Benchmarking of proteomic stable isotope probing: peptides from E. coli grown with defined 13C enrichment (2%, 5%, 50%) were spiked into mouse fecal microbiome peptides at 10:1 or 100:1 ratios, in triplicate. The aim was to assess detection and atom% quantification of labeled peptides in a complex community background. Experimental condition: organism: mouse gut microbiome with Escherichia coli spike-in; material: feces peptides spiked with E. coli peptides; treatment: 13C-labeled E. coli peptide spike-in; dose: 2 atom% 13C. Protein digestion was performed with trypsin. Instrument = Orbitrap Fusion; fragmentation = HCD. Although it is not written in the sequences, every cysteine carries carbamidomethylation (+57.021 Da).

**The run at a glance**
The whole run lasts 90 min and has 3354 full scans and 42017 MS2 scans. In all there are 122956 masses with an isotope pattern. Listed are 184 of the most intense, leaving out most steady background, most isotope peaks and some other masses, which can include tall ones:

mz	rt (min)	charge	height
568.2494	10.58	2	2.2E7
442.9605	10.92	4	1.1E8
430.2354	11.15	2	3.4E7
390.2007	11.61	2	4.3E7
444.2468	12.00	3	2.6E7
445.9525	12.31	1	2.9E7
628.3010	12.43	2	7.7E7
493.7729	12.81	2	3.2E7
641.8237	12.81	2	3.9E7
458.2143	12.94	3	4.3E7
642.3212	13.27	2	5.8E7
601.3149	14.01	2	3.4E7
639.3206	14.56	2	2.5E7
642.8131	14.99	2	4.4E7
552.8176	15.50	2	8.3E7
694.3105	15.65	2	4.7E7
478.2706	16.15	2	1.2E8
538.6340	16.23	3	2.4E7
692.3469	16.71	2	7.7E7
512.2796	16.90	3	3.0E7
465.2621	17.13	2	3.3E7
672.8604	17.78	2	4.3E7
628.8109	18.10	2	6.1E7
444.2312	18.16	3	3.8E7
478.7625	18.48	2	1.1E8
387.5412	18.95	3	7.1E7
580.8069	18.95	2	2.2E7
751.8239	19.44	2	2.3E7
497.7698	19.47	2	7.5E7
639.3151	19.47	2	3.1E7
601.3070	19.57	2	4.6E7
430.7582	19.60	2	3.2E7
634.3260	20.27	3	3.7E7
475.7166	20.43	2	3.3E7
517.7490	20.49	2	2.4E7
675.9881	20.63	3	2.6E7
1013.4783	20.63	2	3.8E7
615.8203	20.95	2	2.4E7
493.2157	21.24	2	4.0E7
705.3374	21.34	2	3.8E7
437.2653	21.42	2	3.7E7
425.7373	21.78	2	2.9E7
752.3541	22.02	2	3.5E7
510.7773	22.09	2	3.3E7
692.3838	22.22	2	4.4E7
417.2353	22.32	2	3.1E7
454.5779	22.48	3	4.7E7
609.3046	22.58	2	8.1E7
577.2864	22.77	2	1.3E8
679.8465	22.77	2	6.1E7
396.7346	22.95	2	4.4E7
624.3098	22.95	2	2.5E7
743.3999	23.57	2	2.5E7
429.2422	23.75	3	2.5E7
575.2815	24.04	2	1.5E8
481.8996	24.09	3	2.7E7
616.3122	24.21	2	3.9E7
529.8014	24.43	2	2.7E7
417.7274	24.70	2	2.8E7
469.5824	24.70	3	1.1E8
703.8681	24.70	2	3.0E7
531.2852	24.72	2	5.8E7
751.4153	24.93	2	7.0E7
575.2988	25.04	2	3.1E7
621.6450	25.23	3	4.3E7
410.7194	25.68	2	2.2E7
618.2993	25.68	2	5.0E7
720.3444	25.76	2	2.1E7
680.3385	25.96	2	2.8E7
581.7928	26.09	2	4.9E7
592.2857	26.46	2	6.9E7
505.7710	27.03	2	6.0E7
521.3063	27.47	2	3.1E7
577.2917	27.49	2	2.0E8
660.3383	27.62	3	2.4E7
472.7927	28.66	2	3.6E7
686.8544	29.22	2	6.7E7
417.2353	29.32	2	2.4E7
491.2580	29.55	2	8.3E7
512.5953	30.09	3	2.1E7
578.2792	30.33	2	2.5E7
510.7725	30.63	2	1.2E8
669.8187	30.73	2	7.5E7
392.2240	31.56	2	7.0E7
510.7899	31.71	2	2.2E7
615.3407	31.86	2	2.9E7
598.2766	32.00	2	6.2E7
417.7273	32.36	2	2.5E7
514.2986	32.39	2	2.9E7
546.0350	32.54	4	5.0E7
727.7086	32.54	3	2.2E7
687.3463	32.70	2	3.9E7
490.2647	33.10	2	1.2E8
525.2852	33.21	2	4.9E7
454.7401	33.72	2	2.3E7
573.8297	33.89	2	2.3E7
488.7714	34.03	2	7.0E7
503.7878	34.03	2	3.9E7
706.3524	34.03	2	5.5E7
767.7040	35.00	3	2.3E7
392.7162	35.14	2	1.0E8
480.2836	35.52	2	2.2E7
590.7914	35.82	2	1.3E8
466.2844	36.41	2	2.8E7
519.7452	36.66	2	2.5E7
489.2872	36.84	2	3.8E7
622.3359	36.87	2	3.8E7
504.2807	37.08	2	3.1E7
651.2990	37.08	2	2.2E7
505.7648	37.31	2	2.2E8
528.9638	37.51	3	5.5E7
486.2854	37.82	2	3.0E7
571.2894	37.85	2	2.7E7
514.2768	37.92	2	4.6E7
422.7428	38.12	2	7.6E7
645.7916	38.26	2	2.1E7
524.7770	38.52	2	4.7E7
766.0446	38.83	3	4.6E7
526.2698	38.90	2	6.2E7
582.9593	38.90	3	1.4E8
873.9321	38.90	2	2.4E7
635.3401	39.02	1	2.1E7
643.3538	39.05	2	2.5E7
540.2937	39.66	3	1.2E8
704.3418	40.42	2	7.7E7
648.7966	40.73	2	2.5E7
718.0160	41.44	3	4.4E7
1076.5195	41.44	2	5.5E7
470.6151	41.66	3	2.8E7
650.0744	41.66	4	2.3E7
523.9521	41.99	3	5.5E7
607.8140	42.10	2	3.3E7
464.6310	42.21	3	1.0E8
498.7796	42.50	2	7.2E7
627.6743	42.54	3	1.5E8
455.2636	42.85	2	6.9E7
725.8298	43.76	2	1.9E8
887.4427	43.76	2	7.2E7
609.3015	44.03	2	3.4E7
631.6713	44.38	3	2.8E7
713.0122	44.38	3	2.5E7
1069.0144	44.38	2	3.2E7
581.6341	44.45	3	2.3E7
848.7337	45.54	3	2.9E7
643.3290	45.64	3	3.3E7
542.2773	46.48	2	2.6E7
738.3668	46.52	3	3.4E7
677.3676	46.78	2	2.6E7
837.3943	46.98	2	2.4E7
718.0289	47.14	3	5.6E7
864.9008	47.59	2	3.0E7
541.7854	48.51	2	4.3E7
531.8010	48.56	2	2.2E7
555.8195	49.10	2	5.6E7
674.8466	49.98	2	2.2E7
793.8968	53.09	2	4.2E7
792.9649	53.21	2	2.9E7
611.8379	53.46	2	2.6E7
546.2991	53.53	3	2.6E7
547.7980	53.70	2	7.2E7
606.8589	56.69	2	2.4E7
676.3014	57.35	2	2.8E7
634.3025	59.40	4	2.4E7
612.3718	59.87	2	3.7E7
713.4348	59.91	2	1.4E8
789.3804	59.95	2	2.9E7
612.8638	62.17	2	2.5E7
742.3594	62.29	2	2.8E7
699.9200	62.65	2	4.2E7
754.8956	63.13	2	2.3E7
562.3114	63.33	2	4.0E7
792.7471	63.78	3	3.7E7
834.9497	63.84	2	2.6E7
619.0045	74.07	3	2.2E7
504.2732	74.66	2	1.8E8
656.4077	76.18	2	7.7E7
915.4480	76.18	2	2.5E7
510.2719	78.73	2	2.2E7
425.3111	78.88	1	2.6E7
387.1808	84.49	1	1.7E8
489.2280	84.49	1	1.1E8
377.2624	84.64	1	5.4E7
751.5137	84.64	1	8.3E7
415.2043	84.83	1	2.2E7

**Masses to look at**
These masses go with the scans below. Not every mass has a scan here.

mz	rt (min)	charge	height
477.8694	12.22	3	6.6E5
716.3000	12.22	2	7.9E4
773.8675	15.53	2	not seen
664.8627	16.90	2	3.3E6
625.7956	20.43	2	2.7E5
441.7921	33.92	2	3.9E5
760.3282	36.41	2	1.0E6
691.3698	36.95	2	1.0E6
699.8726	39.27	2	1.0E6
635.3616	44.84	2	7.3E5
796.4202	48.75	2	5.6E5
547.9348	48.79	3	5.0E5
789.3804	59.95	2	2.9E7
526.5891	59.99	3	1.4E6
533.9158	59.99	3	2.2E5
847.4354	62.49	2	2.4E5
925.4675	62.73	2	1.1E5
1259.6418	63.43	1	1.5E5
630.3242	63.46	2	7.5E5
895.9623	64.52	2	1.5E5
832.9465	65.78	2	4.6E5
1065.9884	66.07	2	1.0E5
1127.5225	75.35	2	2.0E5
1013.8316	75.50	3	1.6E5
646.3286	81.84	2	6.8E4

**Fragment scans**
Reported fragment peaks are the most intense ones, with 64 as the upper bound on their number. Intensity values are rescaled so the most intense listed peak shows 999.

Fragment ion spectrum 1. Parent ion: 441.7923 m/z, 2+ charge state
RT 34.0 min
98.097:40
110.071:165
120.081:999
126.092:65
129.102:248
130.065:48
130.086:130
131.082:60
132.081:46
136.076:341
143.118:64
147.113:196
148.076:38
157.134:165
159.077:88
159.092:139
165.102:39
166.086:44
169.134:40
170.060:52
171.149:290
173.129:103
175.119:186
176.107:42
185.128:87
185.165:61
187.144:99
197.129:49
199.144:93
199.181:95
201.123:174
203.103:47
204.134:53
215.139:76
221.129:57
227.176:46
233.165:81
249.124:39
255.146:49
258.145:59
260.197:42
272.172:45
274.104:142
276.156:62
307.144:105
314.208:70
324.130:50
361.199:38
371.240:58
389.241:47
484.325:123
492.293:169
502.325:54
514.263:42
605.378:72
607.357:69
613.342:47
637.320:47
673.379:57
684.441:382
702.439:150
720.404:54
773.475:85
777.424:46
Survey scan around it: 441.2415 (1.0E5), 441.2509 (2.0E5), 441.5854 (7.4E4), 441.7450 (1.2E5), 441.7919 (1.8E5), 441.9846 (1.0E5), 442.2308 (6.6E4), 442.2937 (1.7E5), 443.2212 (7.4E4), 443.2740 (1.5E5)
Leading candidate: VVSLIVPR - 99%
Labelled peaks:
| m/z | ion |
|---|---|
| 171.15 | a2 |
| 175.12 | y1 |
| 199.14 | b2 |
| 255.15 | y2-NH3 |
| 272.17 | y2 |
| 371.24 | y3 |
| 484.33 | y4 |
| 684.44 | y6 |

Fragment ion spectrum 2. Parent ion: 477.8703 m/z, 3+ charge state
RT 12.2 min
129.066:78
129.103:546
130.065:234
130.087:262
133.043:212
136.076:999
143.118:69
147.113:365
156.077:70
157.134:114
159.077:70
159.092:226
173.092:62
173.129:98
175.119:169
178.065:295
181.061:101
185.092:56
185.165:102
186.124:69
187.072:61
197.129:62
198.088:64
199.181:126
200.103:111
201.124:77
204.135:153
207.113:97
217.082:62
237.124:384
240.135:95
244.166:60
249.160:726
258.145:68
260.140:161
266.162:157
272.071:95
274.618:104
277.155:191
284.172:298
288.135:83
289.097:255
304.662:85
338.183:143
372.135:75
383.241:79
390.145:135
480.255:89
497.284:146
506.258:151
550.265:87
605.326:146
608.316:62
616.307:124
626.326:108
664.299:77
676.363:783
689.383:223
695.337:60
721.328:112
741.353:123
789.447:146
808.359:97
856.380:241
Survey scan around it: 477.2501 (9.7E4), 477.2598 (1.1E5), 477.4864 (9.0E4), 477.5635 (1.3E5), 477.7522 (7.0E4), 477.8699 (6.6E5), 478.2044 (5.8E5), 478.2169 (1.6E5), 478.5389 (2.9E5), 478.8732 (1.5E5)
Leading candidate: CQTWDDENVHK - 99%
Labelled peaks:
| m/z | ion |
|---|---|
| 129.10 | y1-H2O |
| 130.09 | y1-NH3 |
| 133.04 | a1 |
| 147.11 | y1 |
| 159.09 | imm W |
| 266.16 | y2-H2O |
| 272.07 | b2-NH3 |
| 284.17 | y2 |
| 289.10 | b2 |
| 304.66 | y5-H2O²⁺ |
| 372.14 | b3-H2O |
| 383.24 | y3 |
| 390.15 | b3 |
| 480.26 | y4-NH3 |
| 497.28 | y4 |
| 608.32 | y5-H2O |
| 626.33 | y5 |
| 741.35 | y6 |
| 856.38 | y7 |

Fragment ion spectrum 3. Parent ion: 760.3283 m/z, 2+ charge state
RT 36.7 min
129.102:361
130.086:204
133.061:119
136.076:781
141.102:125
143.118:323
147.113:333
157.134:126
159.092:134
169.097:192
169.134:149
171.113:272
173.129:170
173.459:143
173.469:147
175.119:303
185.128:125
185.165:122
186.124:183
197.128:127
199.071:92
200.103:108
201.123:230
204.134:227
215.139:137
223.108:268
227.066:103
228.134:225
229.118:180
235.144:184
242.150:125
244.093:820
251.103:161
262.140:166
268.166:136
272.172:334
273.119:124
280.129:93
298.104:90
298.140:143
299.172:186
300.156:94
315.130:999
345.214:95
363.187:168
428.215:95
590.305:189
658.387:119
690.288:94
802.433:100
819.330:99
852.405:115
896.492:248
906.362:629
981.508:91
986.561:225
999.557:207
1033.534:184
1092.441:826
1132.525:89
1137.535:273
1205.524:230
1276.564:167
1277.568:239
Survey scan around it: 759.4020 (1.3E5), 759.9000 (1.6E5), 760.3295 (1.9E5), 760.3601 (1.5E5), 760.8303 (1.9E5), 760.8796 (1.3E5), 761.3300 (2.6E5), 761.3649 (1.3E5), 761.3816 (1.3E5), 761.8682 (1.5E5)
Leading candidate: DQALWSECEEPR - 99%
Labelled peaks:
| m/z | ion |
|---|---|
| 159.09 | imm W |
| 175.12 | y1 |
| 227.07 | b2-NH3 |
| 244.09 | b2 |
| 272.17 | y2 |
| 298.10 | b3-NH3 |
| 315.13 | b3 |
| 428.22 | b4 |
| 690.29 | y5 |
| 819.33 | y6 |
| 906.36 | y7 |
| 1092.44 | y8 |
| 1205.52 | y9 |
| 1276.56 | y10 |
| 1277.57 | y10+i |

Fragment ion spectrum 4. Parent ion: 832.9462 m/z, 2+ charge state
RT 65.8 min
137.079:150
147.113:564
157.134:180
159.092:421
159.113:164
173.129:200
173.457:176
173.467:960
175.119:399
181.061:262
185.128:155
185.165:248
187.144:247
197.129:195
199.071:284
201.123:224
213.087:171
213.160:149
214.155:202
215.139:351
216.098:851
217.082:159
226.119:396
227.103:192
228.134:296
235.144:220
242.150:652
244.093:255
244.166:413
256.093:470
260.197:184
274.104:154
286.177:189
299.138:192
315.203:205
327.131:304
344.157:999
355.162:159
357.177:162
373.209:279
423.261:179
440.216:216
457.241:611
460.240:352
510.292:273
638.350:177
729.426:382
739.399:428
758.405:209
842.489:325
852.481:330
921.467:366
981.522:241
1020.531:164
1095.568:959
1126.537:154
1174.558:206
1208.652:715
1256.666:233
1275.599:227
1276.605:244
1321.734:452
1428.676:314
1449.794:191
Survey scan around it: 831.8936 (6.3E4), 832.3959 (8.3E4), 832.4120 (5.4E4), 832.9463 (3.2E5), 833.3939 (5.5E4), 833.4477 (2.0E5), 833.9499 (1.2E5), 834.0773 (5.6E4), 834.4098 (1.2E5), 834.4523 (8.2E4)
Leading candidate: SQQLINELTQSYLK - 99%
Labelled peaks:
| m/z | ion |
|---|---|
| 147.11 | y1 |
| 199.07 | b2-NH3 |
| 216.10 | b2 |
| 260.20 | y2 |
| 327.13 | b3-NH3 |
| 344.16 | b3 |
| 357.18 | int INE |
| 423.26 | y3 |
| 440.22 | b4-NH3 |
| 457.24 | b4 |
| 510.29 | y4 |
| 638.35 | y5 |
| 739.40 | y6 |
| 852.48 | y7 |
| 981.52 | y8 |
| 1095.57 | y9 |
| 1208.65 | y10 |
| 1321.73 | y11 |
| 1449.79 | y12 |

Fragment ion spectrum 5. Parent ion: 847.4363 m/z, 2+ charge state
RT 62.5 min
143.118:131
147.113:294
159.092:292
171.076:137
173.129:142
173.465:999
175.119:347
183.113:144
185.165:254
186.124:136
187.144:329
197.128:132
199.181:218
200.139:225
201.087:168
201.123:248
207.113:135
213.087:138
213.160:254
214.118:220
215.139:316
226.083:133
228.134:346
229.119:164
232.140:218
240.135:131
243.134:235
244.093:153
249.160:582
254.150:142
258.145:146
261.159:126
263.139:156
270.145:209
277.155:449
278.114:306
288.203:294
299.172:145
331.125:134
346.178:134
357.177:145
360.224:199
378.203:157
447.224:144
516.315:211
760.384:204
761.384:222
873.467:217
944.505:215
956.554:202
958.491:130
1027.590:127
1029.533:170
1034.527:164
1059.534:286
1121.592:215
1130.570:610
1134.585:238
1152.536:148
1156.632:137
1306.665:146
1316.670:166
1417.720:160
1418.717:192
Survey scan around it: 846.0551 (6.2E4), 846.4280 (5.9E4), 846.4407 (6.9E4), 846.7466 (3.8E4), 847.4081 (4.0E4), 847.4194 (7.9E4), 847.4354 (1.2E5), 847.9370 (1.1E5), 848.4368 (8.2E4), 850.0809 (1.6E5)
Leading candidate: YLTSVADAIEDGVNVK - 99%
Labelled peaks:
| m/z | ion |
|---|---|
| 147.11 | y1 |
| 240.14 | int SVA-H2O |
| 249.16 | a2 |
| 258.15 | int SVA |
| 277.16 | b2 |
| 357.18 | int VADA |
| 360.22 | y3 |
| 378.20 | b3 |
| 447.22 | b4-H2O |
| 516.32 | y5 |
| 760.38 | y7 |
| 873.47 | y8 |
| 944.51 | y9 |
| 1059.53 | y10 |
| 1130.57 | y11 |
| 1316.67 | y13 |
| 1417.72 | y14 |
| 1418.72 | y14+i |

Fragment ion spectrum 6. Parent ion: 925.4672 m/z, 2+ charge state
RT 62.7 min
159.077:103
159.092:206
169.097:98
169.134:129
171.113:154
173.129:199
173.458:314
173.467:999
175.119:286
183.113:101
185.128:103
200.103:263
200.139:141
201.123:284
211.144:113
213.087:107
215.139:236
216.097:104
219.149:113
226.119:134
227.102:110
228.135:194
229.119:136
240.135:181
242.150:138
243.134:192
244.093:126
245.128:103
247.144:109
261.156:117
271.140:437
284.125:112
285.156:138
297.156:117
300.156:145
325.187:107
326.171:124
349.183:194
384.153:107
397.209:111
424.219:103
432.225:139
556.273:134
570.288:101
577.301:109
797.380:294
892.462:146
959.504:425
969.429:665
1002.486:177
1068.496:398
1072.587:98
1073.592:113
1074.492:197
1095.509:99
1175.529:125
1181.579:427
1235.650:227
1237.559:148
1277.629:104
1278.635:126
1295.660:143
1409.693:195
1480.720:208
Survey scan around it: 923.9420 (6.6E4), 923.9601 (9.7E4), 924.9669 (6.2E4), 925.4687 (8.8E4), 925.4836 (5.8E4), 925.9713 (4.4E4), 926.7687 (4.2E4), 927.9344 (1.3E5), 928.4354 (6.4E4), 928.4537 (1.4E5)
Leading candidate: AQAVADILVGDYGIDSSR - 99%
Labelled peaks:
| m/z | ion |
|---|---|
| 175.12 | y1 |
| 200.10 | b2 |
| 242.15 | int AVA |
| 271.14 | b3 |
| 300.16 | int ADI |
| 349.18 | y3 |
| 424.22 | b5-NH3 |
| 556.27 | b6 |
| 797.38 | y7 |
| 969.43 | y9 |
| 1068.50 | y10 |
| 1181.58 | y11 |
| 1277.63 | y12-NH3 |
| 1278.64 | y12-NH3+i |
| 1409.69 | y13 |
| 1480.72 | y14 |

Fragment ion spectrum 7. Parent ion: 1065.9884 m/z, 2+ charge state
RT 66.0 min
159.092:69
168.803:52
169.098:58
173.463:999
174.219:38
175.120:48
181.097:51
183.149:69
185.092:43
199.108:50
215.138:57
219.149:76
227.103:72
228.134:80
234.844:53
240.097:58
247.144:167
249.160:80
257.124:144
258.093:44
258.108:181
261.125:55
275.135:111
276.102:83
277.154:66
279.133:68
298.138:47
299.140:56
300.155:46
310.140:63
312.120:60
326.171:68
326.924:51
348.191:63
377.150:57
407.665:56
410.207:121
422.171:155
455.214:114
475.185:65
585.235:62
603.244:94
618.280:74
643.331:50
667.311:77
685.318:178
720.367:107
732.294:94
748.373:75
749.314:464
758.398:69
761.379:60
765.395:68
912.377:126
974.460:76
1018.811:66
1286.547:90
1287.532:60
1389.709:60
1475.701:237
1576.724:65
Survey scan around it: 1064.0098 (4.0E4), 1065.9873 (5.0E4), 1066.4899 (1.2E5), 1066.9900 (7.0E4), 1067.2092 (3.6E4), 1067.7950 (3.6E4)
Leading candidate: VFYLAGNPDIEYPETM(+15.99)QQ - 90%
Labelled peaks:
| m/z | ion |
|---|---|
| 219.15 | a2 |
| 247.14 | b2 |
| 257.12 | y2-H2O |
| 258.11 | y2-NH3 |
| 275.14 | y2 |
| 326.17 | int PDI |
| 348.19 | int YLA |
| 377.15 | int TM(+15.99)Q |
| 410.21 | b3 |
| 422.17 | y3 |
| 455.21 | int PDIE |
| 475.19 | int PETM(+15.99) |
| 603.24 | int PETM(+15.99)Q |
| 618.28 | int PDIEY |
| 685.32 | y6-CH4SO |
| 732.29 | y6-NH3 |
| 748.37 | b7-NH3 |
| 749.31 | y6 |
| 765.40 | b7 |
| 912.38 | y7 |

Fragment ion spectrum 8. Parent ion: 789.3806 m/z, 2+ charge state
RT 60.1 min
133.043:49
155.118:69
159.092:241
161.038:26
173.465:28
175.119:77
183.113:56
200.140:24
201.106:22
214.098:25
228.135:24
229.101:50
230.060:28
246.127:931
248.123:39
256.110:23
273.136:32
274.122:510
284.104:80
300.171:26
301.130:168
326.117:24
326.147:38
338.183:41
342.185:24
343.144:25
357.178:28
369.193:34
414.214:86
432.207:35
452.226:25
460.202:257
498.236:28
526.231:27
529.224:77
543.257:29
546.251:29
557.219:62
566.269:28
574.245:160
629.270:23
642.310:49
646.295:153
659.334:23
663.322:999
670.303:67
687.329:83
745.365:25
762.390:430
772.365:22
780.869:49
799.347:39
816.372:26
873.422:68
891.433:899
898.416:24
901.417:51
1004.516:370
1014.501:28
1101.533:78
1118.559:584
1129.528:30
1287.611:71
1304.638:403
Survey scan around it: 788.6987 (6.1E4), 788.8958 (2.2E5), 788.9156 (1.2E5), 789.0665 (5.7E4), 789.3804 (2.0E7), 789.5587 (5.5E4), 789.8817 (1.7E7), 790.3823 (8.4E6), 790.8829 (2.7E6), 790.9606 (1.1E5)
Leading candidate: CLWNIEVPNNYR - 99%
Labelled peaks:
| m/z | ion |
|---|---|
| 133.04 | a1 |
| 159.09 | imm W |
| 175.12 | y1 |
| 200.14 | int NI-CO |
| 228.14 | int NI |
| 246.13 | a2 |
| 256.11 | b2-H2O |
| 273.14 | int WN-CO |
| 274.12 | b2 |
| 300.17 | int LW |
| 301.13 | int WN |
| 326.15 | int PNN |
| 338.18 | y2 |
| 357.18 | int NIE |
| 414.21 | int LWN |
| 432.21 | a3 |
| 452.23 | y3 |
| 460.20 | b3 |
| 543.26 | int WNIE |
| 546.25 | a4 |
| 557.22 | b4-NH3 |
| 566.27 | y4 |
| 574.25 | b4 |
| 646.30 | y5-NH3 |
| 659.33 | a5 |
| 663.32 | y5 |
| 670.30 | b5-NH3 |
| 687.33 | b5 |
| 745.37 | y6-NH3 |
| 762.39 | y6 |
| 780.87 | precursor-NH3²⁺ |
| 799.35 | b6-NH3 |
| 816.37 | b6 |
| 873.42 | y7-H2O |
| 891.43 | y7 |
| 898.42 | b7-NH3 |
| 1004.52 | y8 |
| 1101.53 | y9-NH3 |
| 1118.56 | y9 |
| 1287.61 | y10-NH3 |
| 1304.64 | y10 |

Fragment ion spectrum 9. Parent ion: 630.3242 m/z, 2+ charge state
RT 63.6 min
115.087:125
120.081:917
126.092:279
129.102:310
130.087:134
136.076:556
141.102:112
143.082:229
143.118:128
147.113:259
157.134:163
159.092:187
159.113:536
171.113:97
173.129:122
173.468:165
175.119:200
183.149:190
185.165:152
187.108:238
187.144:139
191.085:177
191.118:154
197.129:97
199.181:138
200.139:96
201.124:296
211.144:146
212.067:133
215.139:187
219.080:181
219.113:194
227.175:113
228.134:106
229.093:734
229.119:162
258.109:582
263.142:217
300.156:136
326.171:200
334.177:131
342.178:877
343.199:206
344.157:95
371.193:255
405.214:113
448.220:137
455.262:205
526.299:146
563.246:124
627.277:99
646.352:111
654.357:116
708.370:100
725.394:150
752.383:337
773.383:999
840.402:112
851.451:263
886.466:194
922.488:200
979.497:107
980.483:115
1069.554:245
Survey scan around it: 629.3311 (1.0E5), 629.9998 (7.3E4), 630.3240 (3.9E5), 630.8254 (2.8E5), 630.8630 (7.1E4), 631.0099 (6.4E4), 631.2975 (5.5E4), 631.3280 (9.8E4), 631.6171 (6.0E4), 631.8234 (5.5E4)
Leading candidate: NNILAQAGQSML - 99%
Labelled peaks:
| m/z | ion |
|---|---|
| 212.07 | b2-NH3 |
| 229.09 | b2 |
| 263.14 | y2 |
| 342.18 | b3 |
| 455.26 | b4 |
| 526.30 | b5 |
| 654.36 | b6 |
| 708.37 | b7-NH3 |
| 725.39 | b7 |
| 979.50 | b10-H2O |
| 980.48 | b10-NH3 |

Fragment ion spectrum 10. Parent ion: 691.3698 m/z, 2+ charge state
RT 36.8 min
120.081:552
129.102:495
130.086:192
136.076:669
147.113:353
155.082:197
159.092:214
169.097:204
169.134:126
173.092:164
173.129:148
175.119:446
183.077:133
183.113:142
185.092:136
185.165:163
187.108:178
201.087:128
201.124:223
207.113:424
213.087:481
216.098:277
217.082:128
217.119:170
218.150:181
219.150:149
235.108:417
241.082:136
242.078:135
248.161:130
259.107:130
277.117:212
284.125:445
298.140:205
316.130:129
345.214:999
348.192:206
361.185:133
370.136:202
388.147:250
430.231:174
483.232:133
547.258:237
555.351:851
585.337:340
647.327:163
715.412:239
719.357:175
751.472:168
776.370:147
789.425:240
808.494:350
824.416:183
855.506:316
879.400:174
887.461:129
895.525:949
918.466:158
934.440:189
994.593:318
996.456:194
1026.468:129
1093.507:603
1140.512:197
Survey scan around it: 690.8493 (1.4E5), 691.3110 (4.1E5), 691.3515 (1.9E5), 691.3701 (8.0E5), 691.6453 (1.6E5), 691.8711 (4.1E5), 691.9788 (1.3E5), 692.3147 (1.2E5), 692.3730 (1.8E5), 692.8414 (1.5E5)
Leading candidate: N(+0.98)GSQVSGPVPLPTK - 90%; else NGSQ(+0.98)VSGPVPLPTK - 5%
The doubt is over which residue is modified.
Labelled peaks for the first candidate:
| m/z | ion |
|---|---|
| 129.10 | y1-H2O |
| 130.09 | y1-NH3 |
| 147.11 | y1 |
| 242.08 | b3-H2O |
| 248.16 | y2 |
| 345.21 | y3 |
| 370.14 | b4-H2O |
| 388.15 | b4 |
| 555.35 | y5 |
| 751.47 | y7 |
| 808.49 | y8 |
| 895.53 | y9 |
| 994.59 | y10 |

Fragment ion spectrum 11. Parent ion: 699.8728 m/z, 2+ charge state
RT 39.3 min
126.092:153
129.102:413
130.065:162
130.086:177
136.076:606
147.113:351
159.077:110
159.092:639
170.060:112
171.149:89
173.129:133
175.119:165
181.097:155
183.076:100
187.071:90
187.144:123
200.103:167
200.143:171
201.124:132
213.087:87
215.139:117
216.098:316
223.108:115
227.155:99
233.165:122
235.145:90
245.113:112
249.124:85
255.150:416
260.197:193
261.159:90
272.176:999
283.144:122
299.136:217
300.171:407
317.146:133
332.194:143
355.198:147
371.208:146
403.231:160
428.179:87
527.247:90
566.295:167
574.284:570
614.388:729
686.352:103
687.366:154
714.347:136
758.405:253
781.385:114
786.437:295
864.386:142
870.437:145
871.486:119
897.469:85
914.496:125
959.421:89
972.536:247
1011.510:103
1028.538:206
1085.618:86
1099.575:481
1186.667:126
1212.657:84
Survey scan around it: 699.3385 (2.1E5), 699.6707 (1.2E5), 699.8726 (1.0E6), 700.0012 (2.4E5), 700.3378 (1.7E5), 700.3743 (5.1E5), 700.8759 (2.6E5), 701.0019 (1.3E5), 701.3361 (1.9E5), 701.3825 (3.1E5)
Leading candidate: WLANQGDPSAVIK - 99%
Labelled peaks:
| m/z | ion |
|---|---|
| 129.10 | y1-H2O |
| 130.09 | y1-NH3 |
| 147.11 | y1 |
| 159.09 | imm W |
| 260.20 | y2 |
| 272.18 | a2 |
| 300.17 | b2 |
| 355.20 | int PSAV |
| 371.21 | b3 |
| 614.39 | y6 |
| 786.44 | y8 |
| 897.47 | y9-NH3 |
| 914.50 | y9 |
| 1011.51 | y10-NH3 |
| 1028.54 | y10 |
| 1099.58 | y11 |
| 1212.66 | y12 |

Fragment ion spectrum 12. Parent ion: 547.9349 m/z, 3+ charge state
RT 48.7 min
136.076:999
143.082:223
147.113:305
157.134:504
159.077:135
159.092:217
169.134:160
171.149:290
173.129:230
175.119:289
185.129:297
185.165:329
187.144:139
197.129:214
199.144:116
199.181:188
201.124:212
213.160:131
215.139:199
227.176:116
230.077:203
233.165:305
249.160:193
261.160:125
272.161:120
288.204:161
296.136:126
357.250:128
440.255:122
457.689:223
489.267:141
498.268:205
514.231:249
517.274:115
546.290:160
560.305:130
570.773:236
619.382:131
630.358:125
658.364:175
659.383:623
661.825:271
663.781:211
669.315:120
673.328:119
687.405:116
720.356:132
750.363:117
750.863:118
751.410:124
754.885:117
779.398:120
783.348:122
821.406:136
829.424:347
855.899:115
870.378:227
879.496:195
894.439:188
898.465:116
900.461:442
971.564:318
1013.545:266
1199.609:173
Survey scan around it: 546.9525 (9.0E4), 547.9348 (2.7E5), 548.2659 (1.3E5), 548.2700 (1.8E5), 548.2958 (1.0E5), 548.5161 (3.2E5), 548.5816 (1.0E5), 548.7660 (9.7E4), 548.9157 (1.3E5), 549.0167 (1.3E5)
Leading candidate: AAGGDAGELASMLHVDK - 90%
Labelled peaks:
| m/z | ion |
|---|---|
| 143.08 | b2 |
| 147.11 | y1 |
| 498.27 | y4 |
| 750.36 | y15²⁺ |
| 750.86 | y15²⁺+i |
| 829.42 | y7 |
| 900.46 | y8 |
| 1013.55 | y9 |
| 1199.61 | y11 |

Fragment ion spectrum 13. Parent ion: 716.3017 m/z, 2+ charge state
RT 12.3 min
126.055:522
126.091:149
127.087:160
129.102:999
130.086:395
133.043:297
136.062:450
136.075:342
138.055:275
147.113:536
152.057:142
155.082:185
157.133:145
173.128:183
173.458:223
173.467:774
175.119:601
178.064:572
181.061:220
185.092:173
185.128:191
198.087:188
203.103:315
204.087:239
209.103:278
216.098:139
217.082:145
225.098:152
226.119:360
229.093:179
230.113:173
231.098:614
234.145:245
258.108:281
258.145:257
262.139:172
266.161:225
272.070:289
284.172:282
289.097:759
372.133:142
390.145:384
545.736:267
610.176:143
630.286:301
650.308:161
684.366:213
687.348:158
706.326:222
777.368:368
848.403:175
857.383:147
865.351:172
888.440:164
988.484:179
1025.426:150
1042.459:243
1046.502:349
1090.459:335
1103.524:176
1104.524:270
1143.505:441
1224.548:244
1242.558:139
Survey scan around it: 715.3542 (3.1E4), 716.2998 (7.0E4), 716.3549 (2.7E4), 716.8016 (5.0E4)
The same neutral mass as scan 2, at another charge and at about the same time. Recurring here: scan 2's b2, b3, y1 and y2.
Leading candidate: CQTWDDENVHK - 70%
Labelled peaks:
| m/z | ion |
|---|---|
| 129.10 | y1-H2O |
| 130.09 | y1-NH3 |
| 133.04 | a1 |
| 147.11 | y1 |
| 266.16 | y2-H2O |
| 272.07 | b2-NH3 |
| 284.17 | y2 |
| 289.10 | b2 |
| 372.13 | b3-H2O |
| 390.15 | b3 |
| 1025.43 | y8-NH3 |
| 1042.46 | y8 |
| 1143.51 | y9 |

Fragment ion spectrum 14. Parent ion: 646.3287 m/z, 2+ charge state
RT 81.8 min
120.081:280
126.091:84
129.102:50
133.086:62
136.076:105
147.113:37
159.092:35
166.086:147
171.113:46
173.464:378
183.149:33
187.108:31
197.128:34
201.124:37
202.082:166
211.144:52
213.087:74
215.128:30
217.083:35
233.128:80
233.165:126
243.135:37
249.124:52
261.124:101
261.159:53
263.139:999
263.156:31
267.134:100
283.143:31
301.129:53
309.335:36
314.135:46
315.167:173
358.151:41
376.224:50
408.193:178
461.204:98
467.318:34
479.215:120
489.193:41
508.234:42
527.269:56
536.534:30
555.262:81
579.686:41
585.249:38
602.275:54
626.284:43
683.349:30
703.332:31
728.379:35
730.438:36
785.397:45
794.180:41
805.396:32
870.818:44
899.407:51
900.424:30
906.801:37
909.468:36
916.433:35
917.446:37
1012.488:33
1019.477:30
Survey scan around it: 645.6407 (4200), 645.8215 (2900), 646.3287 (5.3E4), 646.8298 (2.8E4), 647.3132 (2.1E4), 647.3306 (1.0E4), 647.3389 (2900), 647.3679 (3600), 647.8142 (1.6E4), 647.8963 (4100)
Leading candidate: SNLINWGMLPF - 99%
Labelled peaks:
| m/z | ion |
|---|---|
| 120.08 | imm F |
| 159.09 | imm W |
| 166.09 | y1 |
| 202.08 | b2 |
| 263.14 | y2 |
| 315.17 | b3 |
| 358.15 | int NWG |
| 376.22 | y3 |
| 489.19 | int NWGM |
| 728.38 | b6 |
| 785.40 | b7 |
| 899.41 | b8-NH3 |
| 916.43 | b8 |
| 1012.49 | b9-NH3 |

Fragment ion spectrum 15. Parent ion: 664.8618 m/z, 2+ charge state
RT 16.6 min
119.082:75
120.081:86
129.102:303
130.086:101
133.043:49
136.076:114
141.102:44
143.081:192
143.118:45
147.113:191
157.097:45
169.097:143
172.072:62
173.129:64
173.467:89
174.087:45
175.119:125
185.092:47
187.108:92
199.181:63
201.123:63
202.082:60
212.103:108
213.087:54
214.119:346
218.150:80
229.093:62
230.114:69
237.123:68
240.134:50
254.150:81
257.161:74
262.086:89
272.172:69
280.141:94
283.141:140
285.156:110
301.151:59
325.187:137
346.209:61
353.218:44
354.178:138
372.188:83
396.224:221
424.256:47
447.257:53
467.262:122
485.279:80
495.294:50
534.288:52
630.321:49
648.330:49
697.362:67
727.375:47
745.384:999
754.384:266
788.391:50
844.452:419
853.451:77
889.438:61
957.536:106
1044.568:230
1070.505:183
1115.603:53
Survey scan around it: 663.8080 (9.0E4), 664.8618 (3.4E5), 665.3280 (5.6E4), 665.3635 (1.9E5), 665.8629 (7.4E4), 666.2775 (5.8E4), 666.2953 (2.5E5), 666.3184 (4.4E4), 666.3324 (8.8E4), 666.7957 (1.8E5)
Leading candidate: AAAASIVPNSTGAAK - 99%
Labelled peaks:
| m/z | ion |
|---|---|
| 129.10 | y1-H2O |
| 130.09 | y1-NH3 |
| 143.08 | b2 |
| 147.11 | y1 |
| 174.09 | int NS-CO |
| 201.12 | y2-NH3 |
| 202.08 | int NS |
| 212.10 | int PN |
| 214.12 | b3 |
| 218.15 | y2 |
| 230.11 | int AAS |
| 257.16 | a4 |
| 285.16 | b4 |
| 301.15 | int AAAS |
| 346.21 | y4 |
| 354.18 | b5-H2O |
| 372.19 | b5 |
| 424.26 | int IVPN |
| 447.26 | y5 |
| 467.26 | b6-H2O |
| 534.29 | y6 |
| 630.32 | y7-H2O |
| 648.33 | y7 |
| 727.38 | y8-H2O |
| 745.38 | y8 |
| 844.45 | y9 |
| 957.54 | y10 |
| 1044.57 | y11 |
| 1115.60 | y12 |

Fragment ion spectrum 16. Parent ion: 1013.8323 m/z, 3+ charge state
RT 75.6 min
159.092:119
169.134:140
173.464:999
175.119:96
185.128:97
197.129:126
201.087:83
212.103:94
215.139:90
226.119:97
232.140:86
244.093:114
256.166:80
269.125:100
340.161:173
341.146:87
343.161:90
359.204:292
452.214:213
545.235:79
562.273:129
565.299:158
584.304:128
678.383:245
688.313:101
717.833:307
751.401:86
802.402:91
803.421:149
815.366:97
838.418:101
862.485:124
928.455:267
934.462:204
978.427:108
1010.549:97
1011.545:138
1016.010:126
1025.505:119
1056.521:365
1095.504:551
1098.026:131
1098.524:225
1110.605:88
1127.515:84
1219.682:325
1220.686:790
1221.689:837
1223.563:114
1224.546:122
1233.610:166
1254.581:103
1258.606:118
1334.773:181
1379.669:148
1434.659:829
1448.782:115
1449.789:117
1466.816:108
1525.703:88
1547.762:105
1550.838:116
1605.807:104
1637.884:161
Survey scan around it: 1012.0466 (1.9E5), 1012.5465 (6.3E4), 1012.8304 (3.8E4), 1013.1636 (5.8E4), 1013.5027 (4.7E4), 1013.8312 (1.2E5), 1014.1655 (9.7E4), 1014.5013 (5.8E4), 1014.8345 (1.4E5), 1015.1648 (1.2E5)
Leading candidate: GDAVQLACLPPAGEILPNGAPCYISGWGR - 99%
Labelled peaks:
| m/z | ion |
|---|---|
| 159.09 | imm W |
| 175.12 | y1 |
| 226.12 | int PAG |
| 232.14 | y2 |
| 244.09 | b3 |
| 269.13 | int PNG |
| 340.16 | int PNGA |
| 343.16 | b4 |
| 452.21 | int PPAGE |
| 562.27 | y5 |
| 565.30 | int PPAGEI |
| 584.30 | b6 |
| 717.83 | y13²⁺ |
| 815.37 | b8 |
| 838.42 | y7 |
| 928.46 | b9 |
| 1025.51 | b10 |
| 1056.52 | y20²⁺ |
| 1095.50 | y9 |
| 1223.56 | y11 |
| 1379.67 | b14 |
| 1434.66 | y13 |

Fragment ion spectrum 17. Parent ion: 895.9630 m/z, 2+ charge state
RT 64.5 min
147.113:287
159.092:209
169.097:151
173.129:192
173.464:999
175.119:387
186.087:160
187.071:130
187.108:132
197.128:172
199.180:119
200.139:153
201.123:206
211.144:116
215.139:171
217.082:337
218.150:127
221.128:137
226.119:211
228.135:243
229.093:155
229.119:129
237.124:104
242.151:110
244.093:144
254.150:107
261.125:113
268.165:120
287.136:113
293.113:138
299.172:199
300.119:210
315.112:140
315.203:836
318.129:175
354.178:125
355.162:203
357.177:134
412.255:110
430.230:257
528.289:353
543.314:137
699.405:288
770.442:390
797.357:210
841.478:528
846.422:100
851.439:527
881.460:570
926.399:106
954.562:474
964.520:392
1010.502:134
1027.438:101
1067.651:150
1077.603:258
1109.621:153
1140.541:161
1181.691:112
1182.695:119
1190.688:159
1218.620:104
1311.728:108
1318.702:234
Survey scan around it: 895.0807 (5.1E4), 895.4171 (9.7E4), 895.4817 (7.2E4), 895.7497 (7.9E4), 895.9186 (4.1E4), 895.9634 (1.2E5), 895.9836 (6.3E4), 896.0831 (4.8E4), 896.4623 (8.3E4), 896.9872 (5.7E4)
Leading candidate: TDTYENLLAAGVIDPAK - 99%
Labelled peaks:
| m/z | ion |
|---|---|
| 147.11 | y1 |
| 200.14 | y2-H2O |
| 201.12 | y2-NH3 |
| 217.08 | b2 |
| 218.15 | y2 |
| 228.14 | int AGV |
| 299.17 | int AAGV |
| 300.12 | b3-H2O |
| 315.20 | y3 |
| 318.13 | b3 |
| 357.18 | int ENL |
| 412.26 | int NLLA |
| 430.23 | y4 |
| 543.31 | y5 |
| 699.41 | y7 |
| 770.44 | y8 |
| 841.48 | y9 |
| 954.56 | y10 |
| 1067.65 | y11 |
| 1181.69 | y12 |
| 1182.70 | y12+i |

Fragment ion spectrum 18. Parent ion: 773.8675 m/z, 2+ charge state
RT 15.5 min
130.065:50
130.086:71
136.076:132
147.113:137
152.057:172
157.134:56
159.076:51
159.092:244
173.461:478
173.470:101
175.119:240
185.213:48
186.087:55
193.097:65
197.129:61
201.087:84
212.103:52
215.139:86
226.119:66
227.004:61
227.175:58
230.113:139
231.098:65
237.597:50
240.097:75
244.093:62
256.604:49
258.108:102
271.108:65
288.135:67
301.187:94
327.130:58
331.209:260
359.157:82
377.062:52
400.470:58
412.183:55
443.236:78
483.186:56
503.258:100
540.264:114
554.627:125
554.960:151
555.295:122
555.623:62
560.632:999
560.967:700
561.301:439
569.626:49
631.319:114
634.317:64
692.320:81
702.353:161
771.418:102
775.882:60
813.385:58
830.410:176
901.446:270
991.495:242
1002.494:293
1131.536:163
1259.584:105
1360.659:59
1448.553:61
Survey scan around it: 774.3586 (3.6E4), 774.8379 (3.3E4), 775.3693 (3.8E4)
Leading candidate: WTQETAQAQGDGVR - 99%
Labelled peaks:
| m/z | ion |
|---|---|
| 159.09 | imm W |
| 175.12 | y1 |
| 288.14 | b2 |
| 331.21 | y3 |
| 359.16 | int TQE |
| 503.26 | y5 |
| 631.32 | y6 |
| 702.35 | y7 |
| 813.39 | y8-NH3 |
| 830.41 | y8 |
| 901.45 | y9 |
| 1002.49 | y10 |
| 1131.54 | y11 |
| 1259.58 | y12 |
| 1360.66 | y13 |

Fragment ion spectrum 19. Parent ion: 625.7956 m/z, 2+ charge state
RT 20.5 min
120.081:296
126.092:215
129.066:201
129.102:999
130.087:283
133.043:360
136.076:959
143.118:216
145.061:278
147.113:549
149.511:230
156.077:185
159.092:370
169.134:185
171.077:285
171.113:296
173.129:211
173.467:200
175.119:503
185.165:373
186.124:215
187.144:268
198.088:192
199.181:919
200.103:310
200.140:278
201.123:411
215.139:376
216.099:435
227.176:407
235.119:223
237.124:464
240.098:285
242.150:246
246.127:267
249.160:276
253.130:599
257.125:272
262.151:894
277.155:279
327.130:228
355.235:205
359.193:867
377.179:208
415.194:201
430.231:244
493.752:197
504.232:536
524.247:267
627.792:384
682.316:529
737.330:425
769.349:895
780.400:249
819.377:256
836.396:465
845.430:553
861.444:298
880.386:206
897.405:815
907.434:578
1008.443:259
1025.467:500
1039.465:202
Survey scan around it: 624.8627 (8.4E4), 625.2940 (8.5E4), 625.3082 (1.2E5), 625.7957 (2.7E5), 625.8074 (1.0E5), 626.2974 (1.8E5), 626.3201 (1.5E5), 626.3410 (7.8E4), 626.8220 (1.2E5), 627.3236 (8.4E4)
Leading candidate: SGAQAVCFAPDK - 99%
Labelled peaks:
| m/z | ion |
|---|---|
| 120.08 | imm F |
| 129.10 | y1-H2O |
| 130.09 | y1-NH3 |
| 133.04 | imm C(cam) |
| 145.06 | b2 |
| 147.11 | y1 |
| 198.09 | b3-H2O |
| 216.10 | b3 |
| 257.13 | int GAQ |
| 327.13 | b4-NH3 |
| 359.19 | y3 |
| 415.19 | b5 |
| 430.23 | y4 |
| 737.33 | y6 |
| 819.38 | y7-NH3 |
| 836.40 | y7 |
| 907.43 | y8 |
Likely co-fragmented peptide: LLQQSGTFDSR, charge 2, m/z 626.32; its peaks: y1 175.12, b2 227.18, y2 262.15, b3 355.24, y3 377.18, y4 524.25, y6 682.32, y7 769.35, y8 897.41, y9 1025.47

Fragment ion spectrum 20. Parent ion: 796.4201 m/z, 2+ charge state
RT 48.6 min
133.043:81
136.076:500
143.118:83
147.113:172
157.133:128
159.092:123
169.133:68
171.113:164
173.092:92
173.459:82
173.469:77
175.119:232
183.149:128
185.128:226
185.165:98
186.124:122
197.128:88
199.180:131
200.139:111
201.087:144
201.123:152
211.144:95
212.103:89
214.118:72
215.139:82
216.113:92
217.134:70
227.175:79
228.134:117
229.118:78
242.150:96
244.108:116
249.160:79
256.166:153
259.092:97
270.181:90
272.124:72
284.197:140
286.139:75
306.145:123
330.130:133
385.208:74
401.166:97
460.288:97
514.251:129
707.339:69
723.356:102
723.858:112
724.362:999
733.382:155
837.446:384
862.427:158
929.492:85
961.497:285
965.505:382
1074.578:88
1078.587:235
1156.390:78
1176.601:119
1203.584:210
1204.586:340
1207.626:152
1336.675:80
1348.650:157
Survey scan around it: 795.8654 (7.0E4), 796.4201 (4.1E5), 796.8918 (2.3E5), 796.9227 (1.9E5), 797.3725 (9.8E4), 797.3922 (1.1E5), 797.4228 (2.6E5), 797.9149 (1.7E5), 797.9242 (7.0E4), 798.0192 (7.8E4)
Leading candidate: LAAEELQLPTSTYR - 99%
Labelled peaks:
| m/z | ion |
|---|---|
| 136.08 | imm Y |
| 157.13 | a2 |
| 175.12 | y1 |
| 185.13 | b2 |
| 256.17 | b3 |
| 272.12 | int AAE |
| 286.14 | int PTS |
| 330.13 | int AEE |
| 385.21 | b4 |
| 401.17 | int AAEE |
| 514.25 | b5 |
| 707.34 | y6-NH3 |
| 724.36 | y6 |
| 837.45 | y7 |
| 965.51 | y8 |
| 1078.59 | y9 |
| 1207.63 | y10 |
| 1336.68 | y11 |

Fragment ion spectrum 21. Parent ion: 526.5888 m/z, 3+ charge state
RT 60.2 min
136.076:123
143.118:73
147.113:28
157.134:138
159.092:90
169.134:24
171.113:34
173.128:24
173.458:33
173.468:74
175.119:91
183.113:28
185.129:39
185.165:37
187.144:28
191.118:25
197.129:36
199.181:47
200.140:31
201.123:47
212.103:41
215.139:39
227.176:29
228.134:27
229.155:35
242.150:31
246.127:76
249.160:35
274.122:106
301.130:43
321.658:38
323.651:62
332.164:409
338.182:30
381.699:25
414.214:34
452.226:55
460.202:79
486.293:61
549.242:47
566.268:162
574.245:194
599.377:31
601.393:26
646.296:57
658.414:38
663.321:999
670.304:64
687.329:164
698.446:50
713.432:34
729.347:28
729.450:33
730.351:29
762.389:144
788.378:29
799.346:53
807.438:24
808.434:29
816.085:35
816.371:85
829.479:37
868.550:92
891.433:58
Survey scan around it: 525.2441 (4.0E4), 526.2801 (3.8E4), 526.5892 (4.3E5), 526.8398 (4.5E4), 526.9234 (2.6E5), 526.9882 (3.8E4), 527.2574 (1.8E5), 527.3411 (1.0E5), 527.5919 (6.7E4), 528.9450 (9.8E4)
Same neutral mass as scan 8, at another charge and at about the same time. The peaks in common include that scan's b6, y1, y2, y3, y4, y5, y6 and y7.
Leading candidate: CLWNIEVPNNYR - 99%
Labelled peaks:
| m/z | ion |
|---|---|
| 136.08 | imm Y |
| 159.09 | imm W |
| 169.13 | int VP-CO |
| 175.12 | y1 |
| 197.13 | int VP |
| 200.14 | int NI-CO |
| 212.10 | int PN |
| 228.13 | int NI |
| 246.13 | a2 |
| 274.12 | b2 |
| 301.13 | int WN |
| 323.65 | y5-NH3²⁺ |
| 332.16 | y5²⁺ |
| 338.18 | y2 |
| 381.70 | y6²⁺ |
| 414.21 | int LWN |
| 452.23 | y3 |
| 460.20 | b3 |
| 549.24 | y4-NH3 |
| 566.27 | y4 |
| 574.25 | b4 |
| 646.30 | y5-NH3 |
| 663.32 | y5 |
| 670.30 | b5-NH3 |
| 687.33 | b5 |
| 762.39 | y6 |
| 788.38 | a6 |
| 799.35 | b6-NH3 |
| 816.37 | b6 |
| 891.43 | y7 |

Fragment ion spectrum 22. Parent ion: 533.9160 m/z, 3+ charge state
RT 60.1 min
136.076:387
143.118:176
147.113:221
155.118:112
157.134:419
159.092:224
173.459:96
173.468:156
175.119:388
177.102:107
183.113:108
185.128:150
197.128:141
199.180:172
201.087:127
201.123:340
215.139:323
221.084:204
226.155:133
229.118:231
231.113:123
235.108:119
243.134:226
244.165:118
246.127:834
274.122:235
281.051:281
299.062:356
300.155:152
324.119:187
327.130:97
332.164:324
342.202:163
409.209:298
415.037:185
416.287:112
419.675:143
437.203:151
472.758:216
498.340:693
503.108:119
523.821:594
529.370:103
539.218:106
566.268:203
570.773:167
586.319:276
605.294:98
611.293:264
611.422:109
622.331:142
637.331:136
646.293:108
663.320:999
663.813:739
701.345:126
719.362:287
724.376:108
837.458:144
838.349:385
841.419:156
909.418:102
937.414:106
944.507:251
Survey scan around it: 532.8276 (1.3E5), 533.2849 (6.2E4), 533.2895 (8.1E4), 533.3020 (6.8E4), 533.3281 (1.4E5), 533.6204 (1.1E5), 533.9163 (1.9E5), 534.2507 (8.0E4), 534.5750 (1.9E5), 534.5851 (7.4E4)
Relative to scan 8, the neutral mass is about 21.98 Da heavier. Recurring here: that scan's b2, y1, y4 and y5. Moved by the same mass: that scan's b6 to 838.35.
Leading candidate: CLWNIEVPNNYR plus a sodium ion in place of a proton (+21.982 Da), site not determined - 90%
Labelled peaks:
| m/z | ion |
|---|---|
| 136.08 | imm Y |
| 159.09 | imm W |
| 175.12 | y1 |
| 246.13 | a2 |
| 274.12 | b2 |
| 332.16 | y5²⁺ |
| 566.27 | y4 |
| 570.77 | y9²⁺ |
| 646.29 | y5-NH3 |
| 663.32 | y5 |
| 663.81 | y10²⁺ |
| 838.35 | b6 |
| 937.41 | b7 |

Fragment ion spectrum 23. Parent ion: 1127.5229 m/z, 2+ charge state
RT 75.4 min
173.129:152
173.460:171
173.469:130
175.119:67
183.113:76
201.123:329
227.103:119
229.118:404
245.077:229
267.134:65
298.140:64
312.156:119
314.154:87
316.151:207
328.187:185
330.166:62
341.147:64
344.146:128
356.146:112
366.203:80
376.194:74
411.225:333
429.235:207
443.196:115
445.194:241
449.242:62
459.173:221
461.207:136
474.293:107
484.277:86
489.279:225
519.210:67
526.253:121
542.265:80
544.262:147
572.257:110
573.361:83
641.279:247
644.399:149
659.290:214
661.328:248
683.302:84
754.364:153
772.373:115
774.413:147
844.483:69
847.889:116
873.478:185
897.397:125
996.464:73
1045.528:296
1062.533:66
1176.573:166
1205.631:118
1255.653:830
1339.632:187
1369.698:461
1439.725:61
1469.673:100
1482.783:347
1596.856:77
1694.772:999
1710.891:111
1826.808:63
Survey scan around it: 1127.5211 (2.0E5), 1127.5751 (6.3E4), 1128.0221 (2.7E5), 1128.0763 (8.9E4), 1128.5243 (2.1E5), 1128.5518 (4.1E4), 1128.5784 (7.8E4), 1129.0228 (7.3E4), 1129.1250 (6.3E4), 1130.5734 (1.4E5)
Leading candidate: unidentified

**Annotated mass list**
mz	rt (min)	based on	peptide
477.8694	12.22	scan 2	CQTWDDENVHK
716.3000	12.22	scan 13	CQTWDDENVHK (uncertain)
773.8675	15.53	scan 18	WTQETAQAQGDGVR
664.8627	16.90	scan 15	AAAASIVPNSTGAAK
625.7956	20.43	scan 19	SGAQAVCFAPDK
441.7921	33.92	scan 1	VVSLIVPR
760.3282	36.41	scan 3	DQALWSECEEPR
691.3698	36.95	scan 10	N(+0.98)GSQVSGPVPLPTK (site uncertain)
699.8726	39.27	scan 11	WLANQGDPSAVIK
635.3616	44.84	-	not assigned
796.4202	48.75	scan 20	LAAEELQLPTSTYR
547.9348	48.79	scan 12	AAGGDAGELASMLHVDK
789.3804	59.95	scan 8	CLWNIEVPNNYR
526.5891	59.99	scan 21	CLWNIEVPNNYR
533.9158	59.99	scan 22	CLWNIEVPNNYR with a sodium ion in place of a proton (+21.982 Da); the site is not settled
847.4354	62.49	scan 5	YLTSVADAIEDGVNVK
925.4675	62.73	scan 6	AQAVADILVGDYGIDSSR
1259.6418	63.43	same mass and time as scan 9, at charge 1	NNILAQAGQSML
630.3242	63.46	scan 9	NNILAQAGQSML
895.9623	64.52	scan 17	TDTYENLLAAGVIDPAK
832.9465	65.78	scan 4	SQQLINELTQSYLK
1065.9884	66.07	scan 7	VFYLAGNPDIEYPETM(+15.99)QQ
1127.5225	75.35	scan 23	not assigned
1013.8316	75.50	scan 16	GDAVQLACLPPAGEILPNGAPCYISGWGR
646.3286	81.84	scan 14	SNLINWGMLPF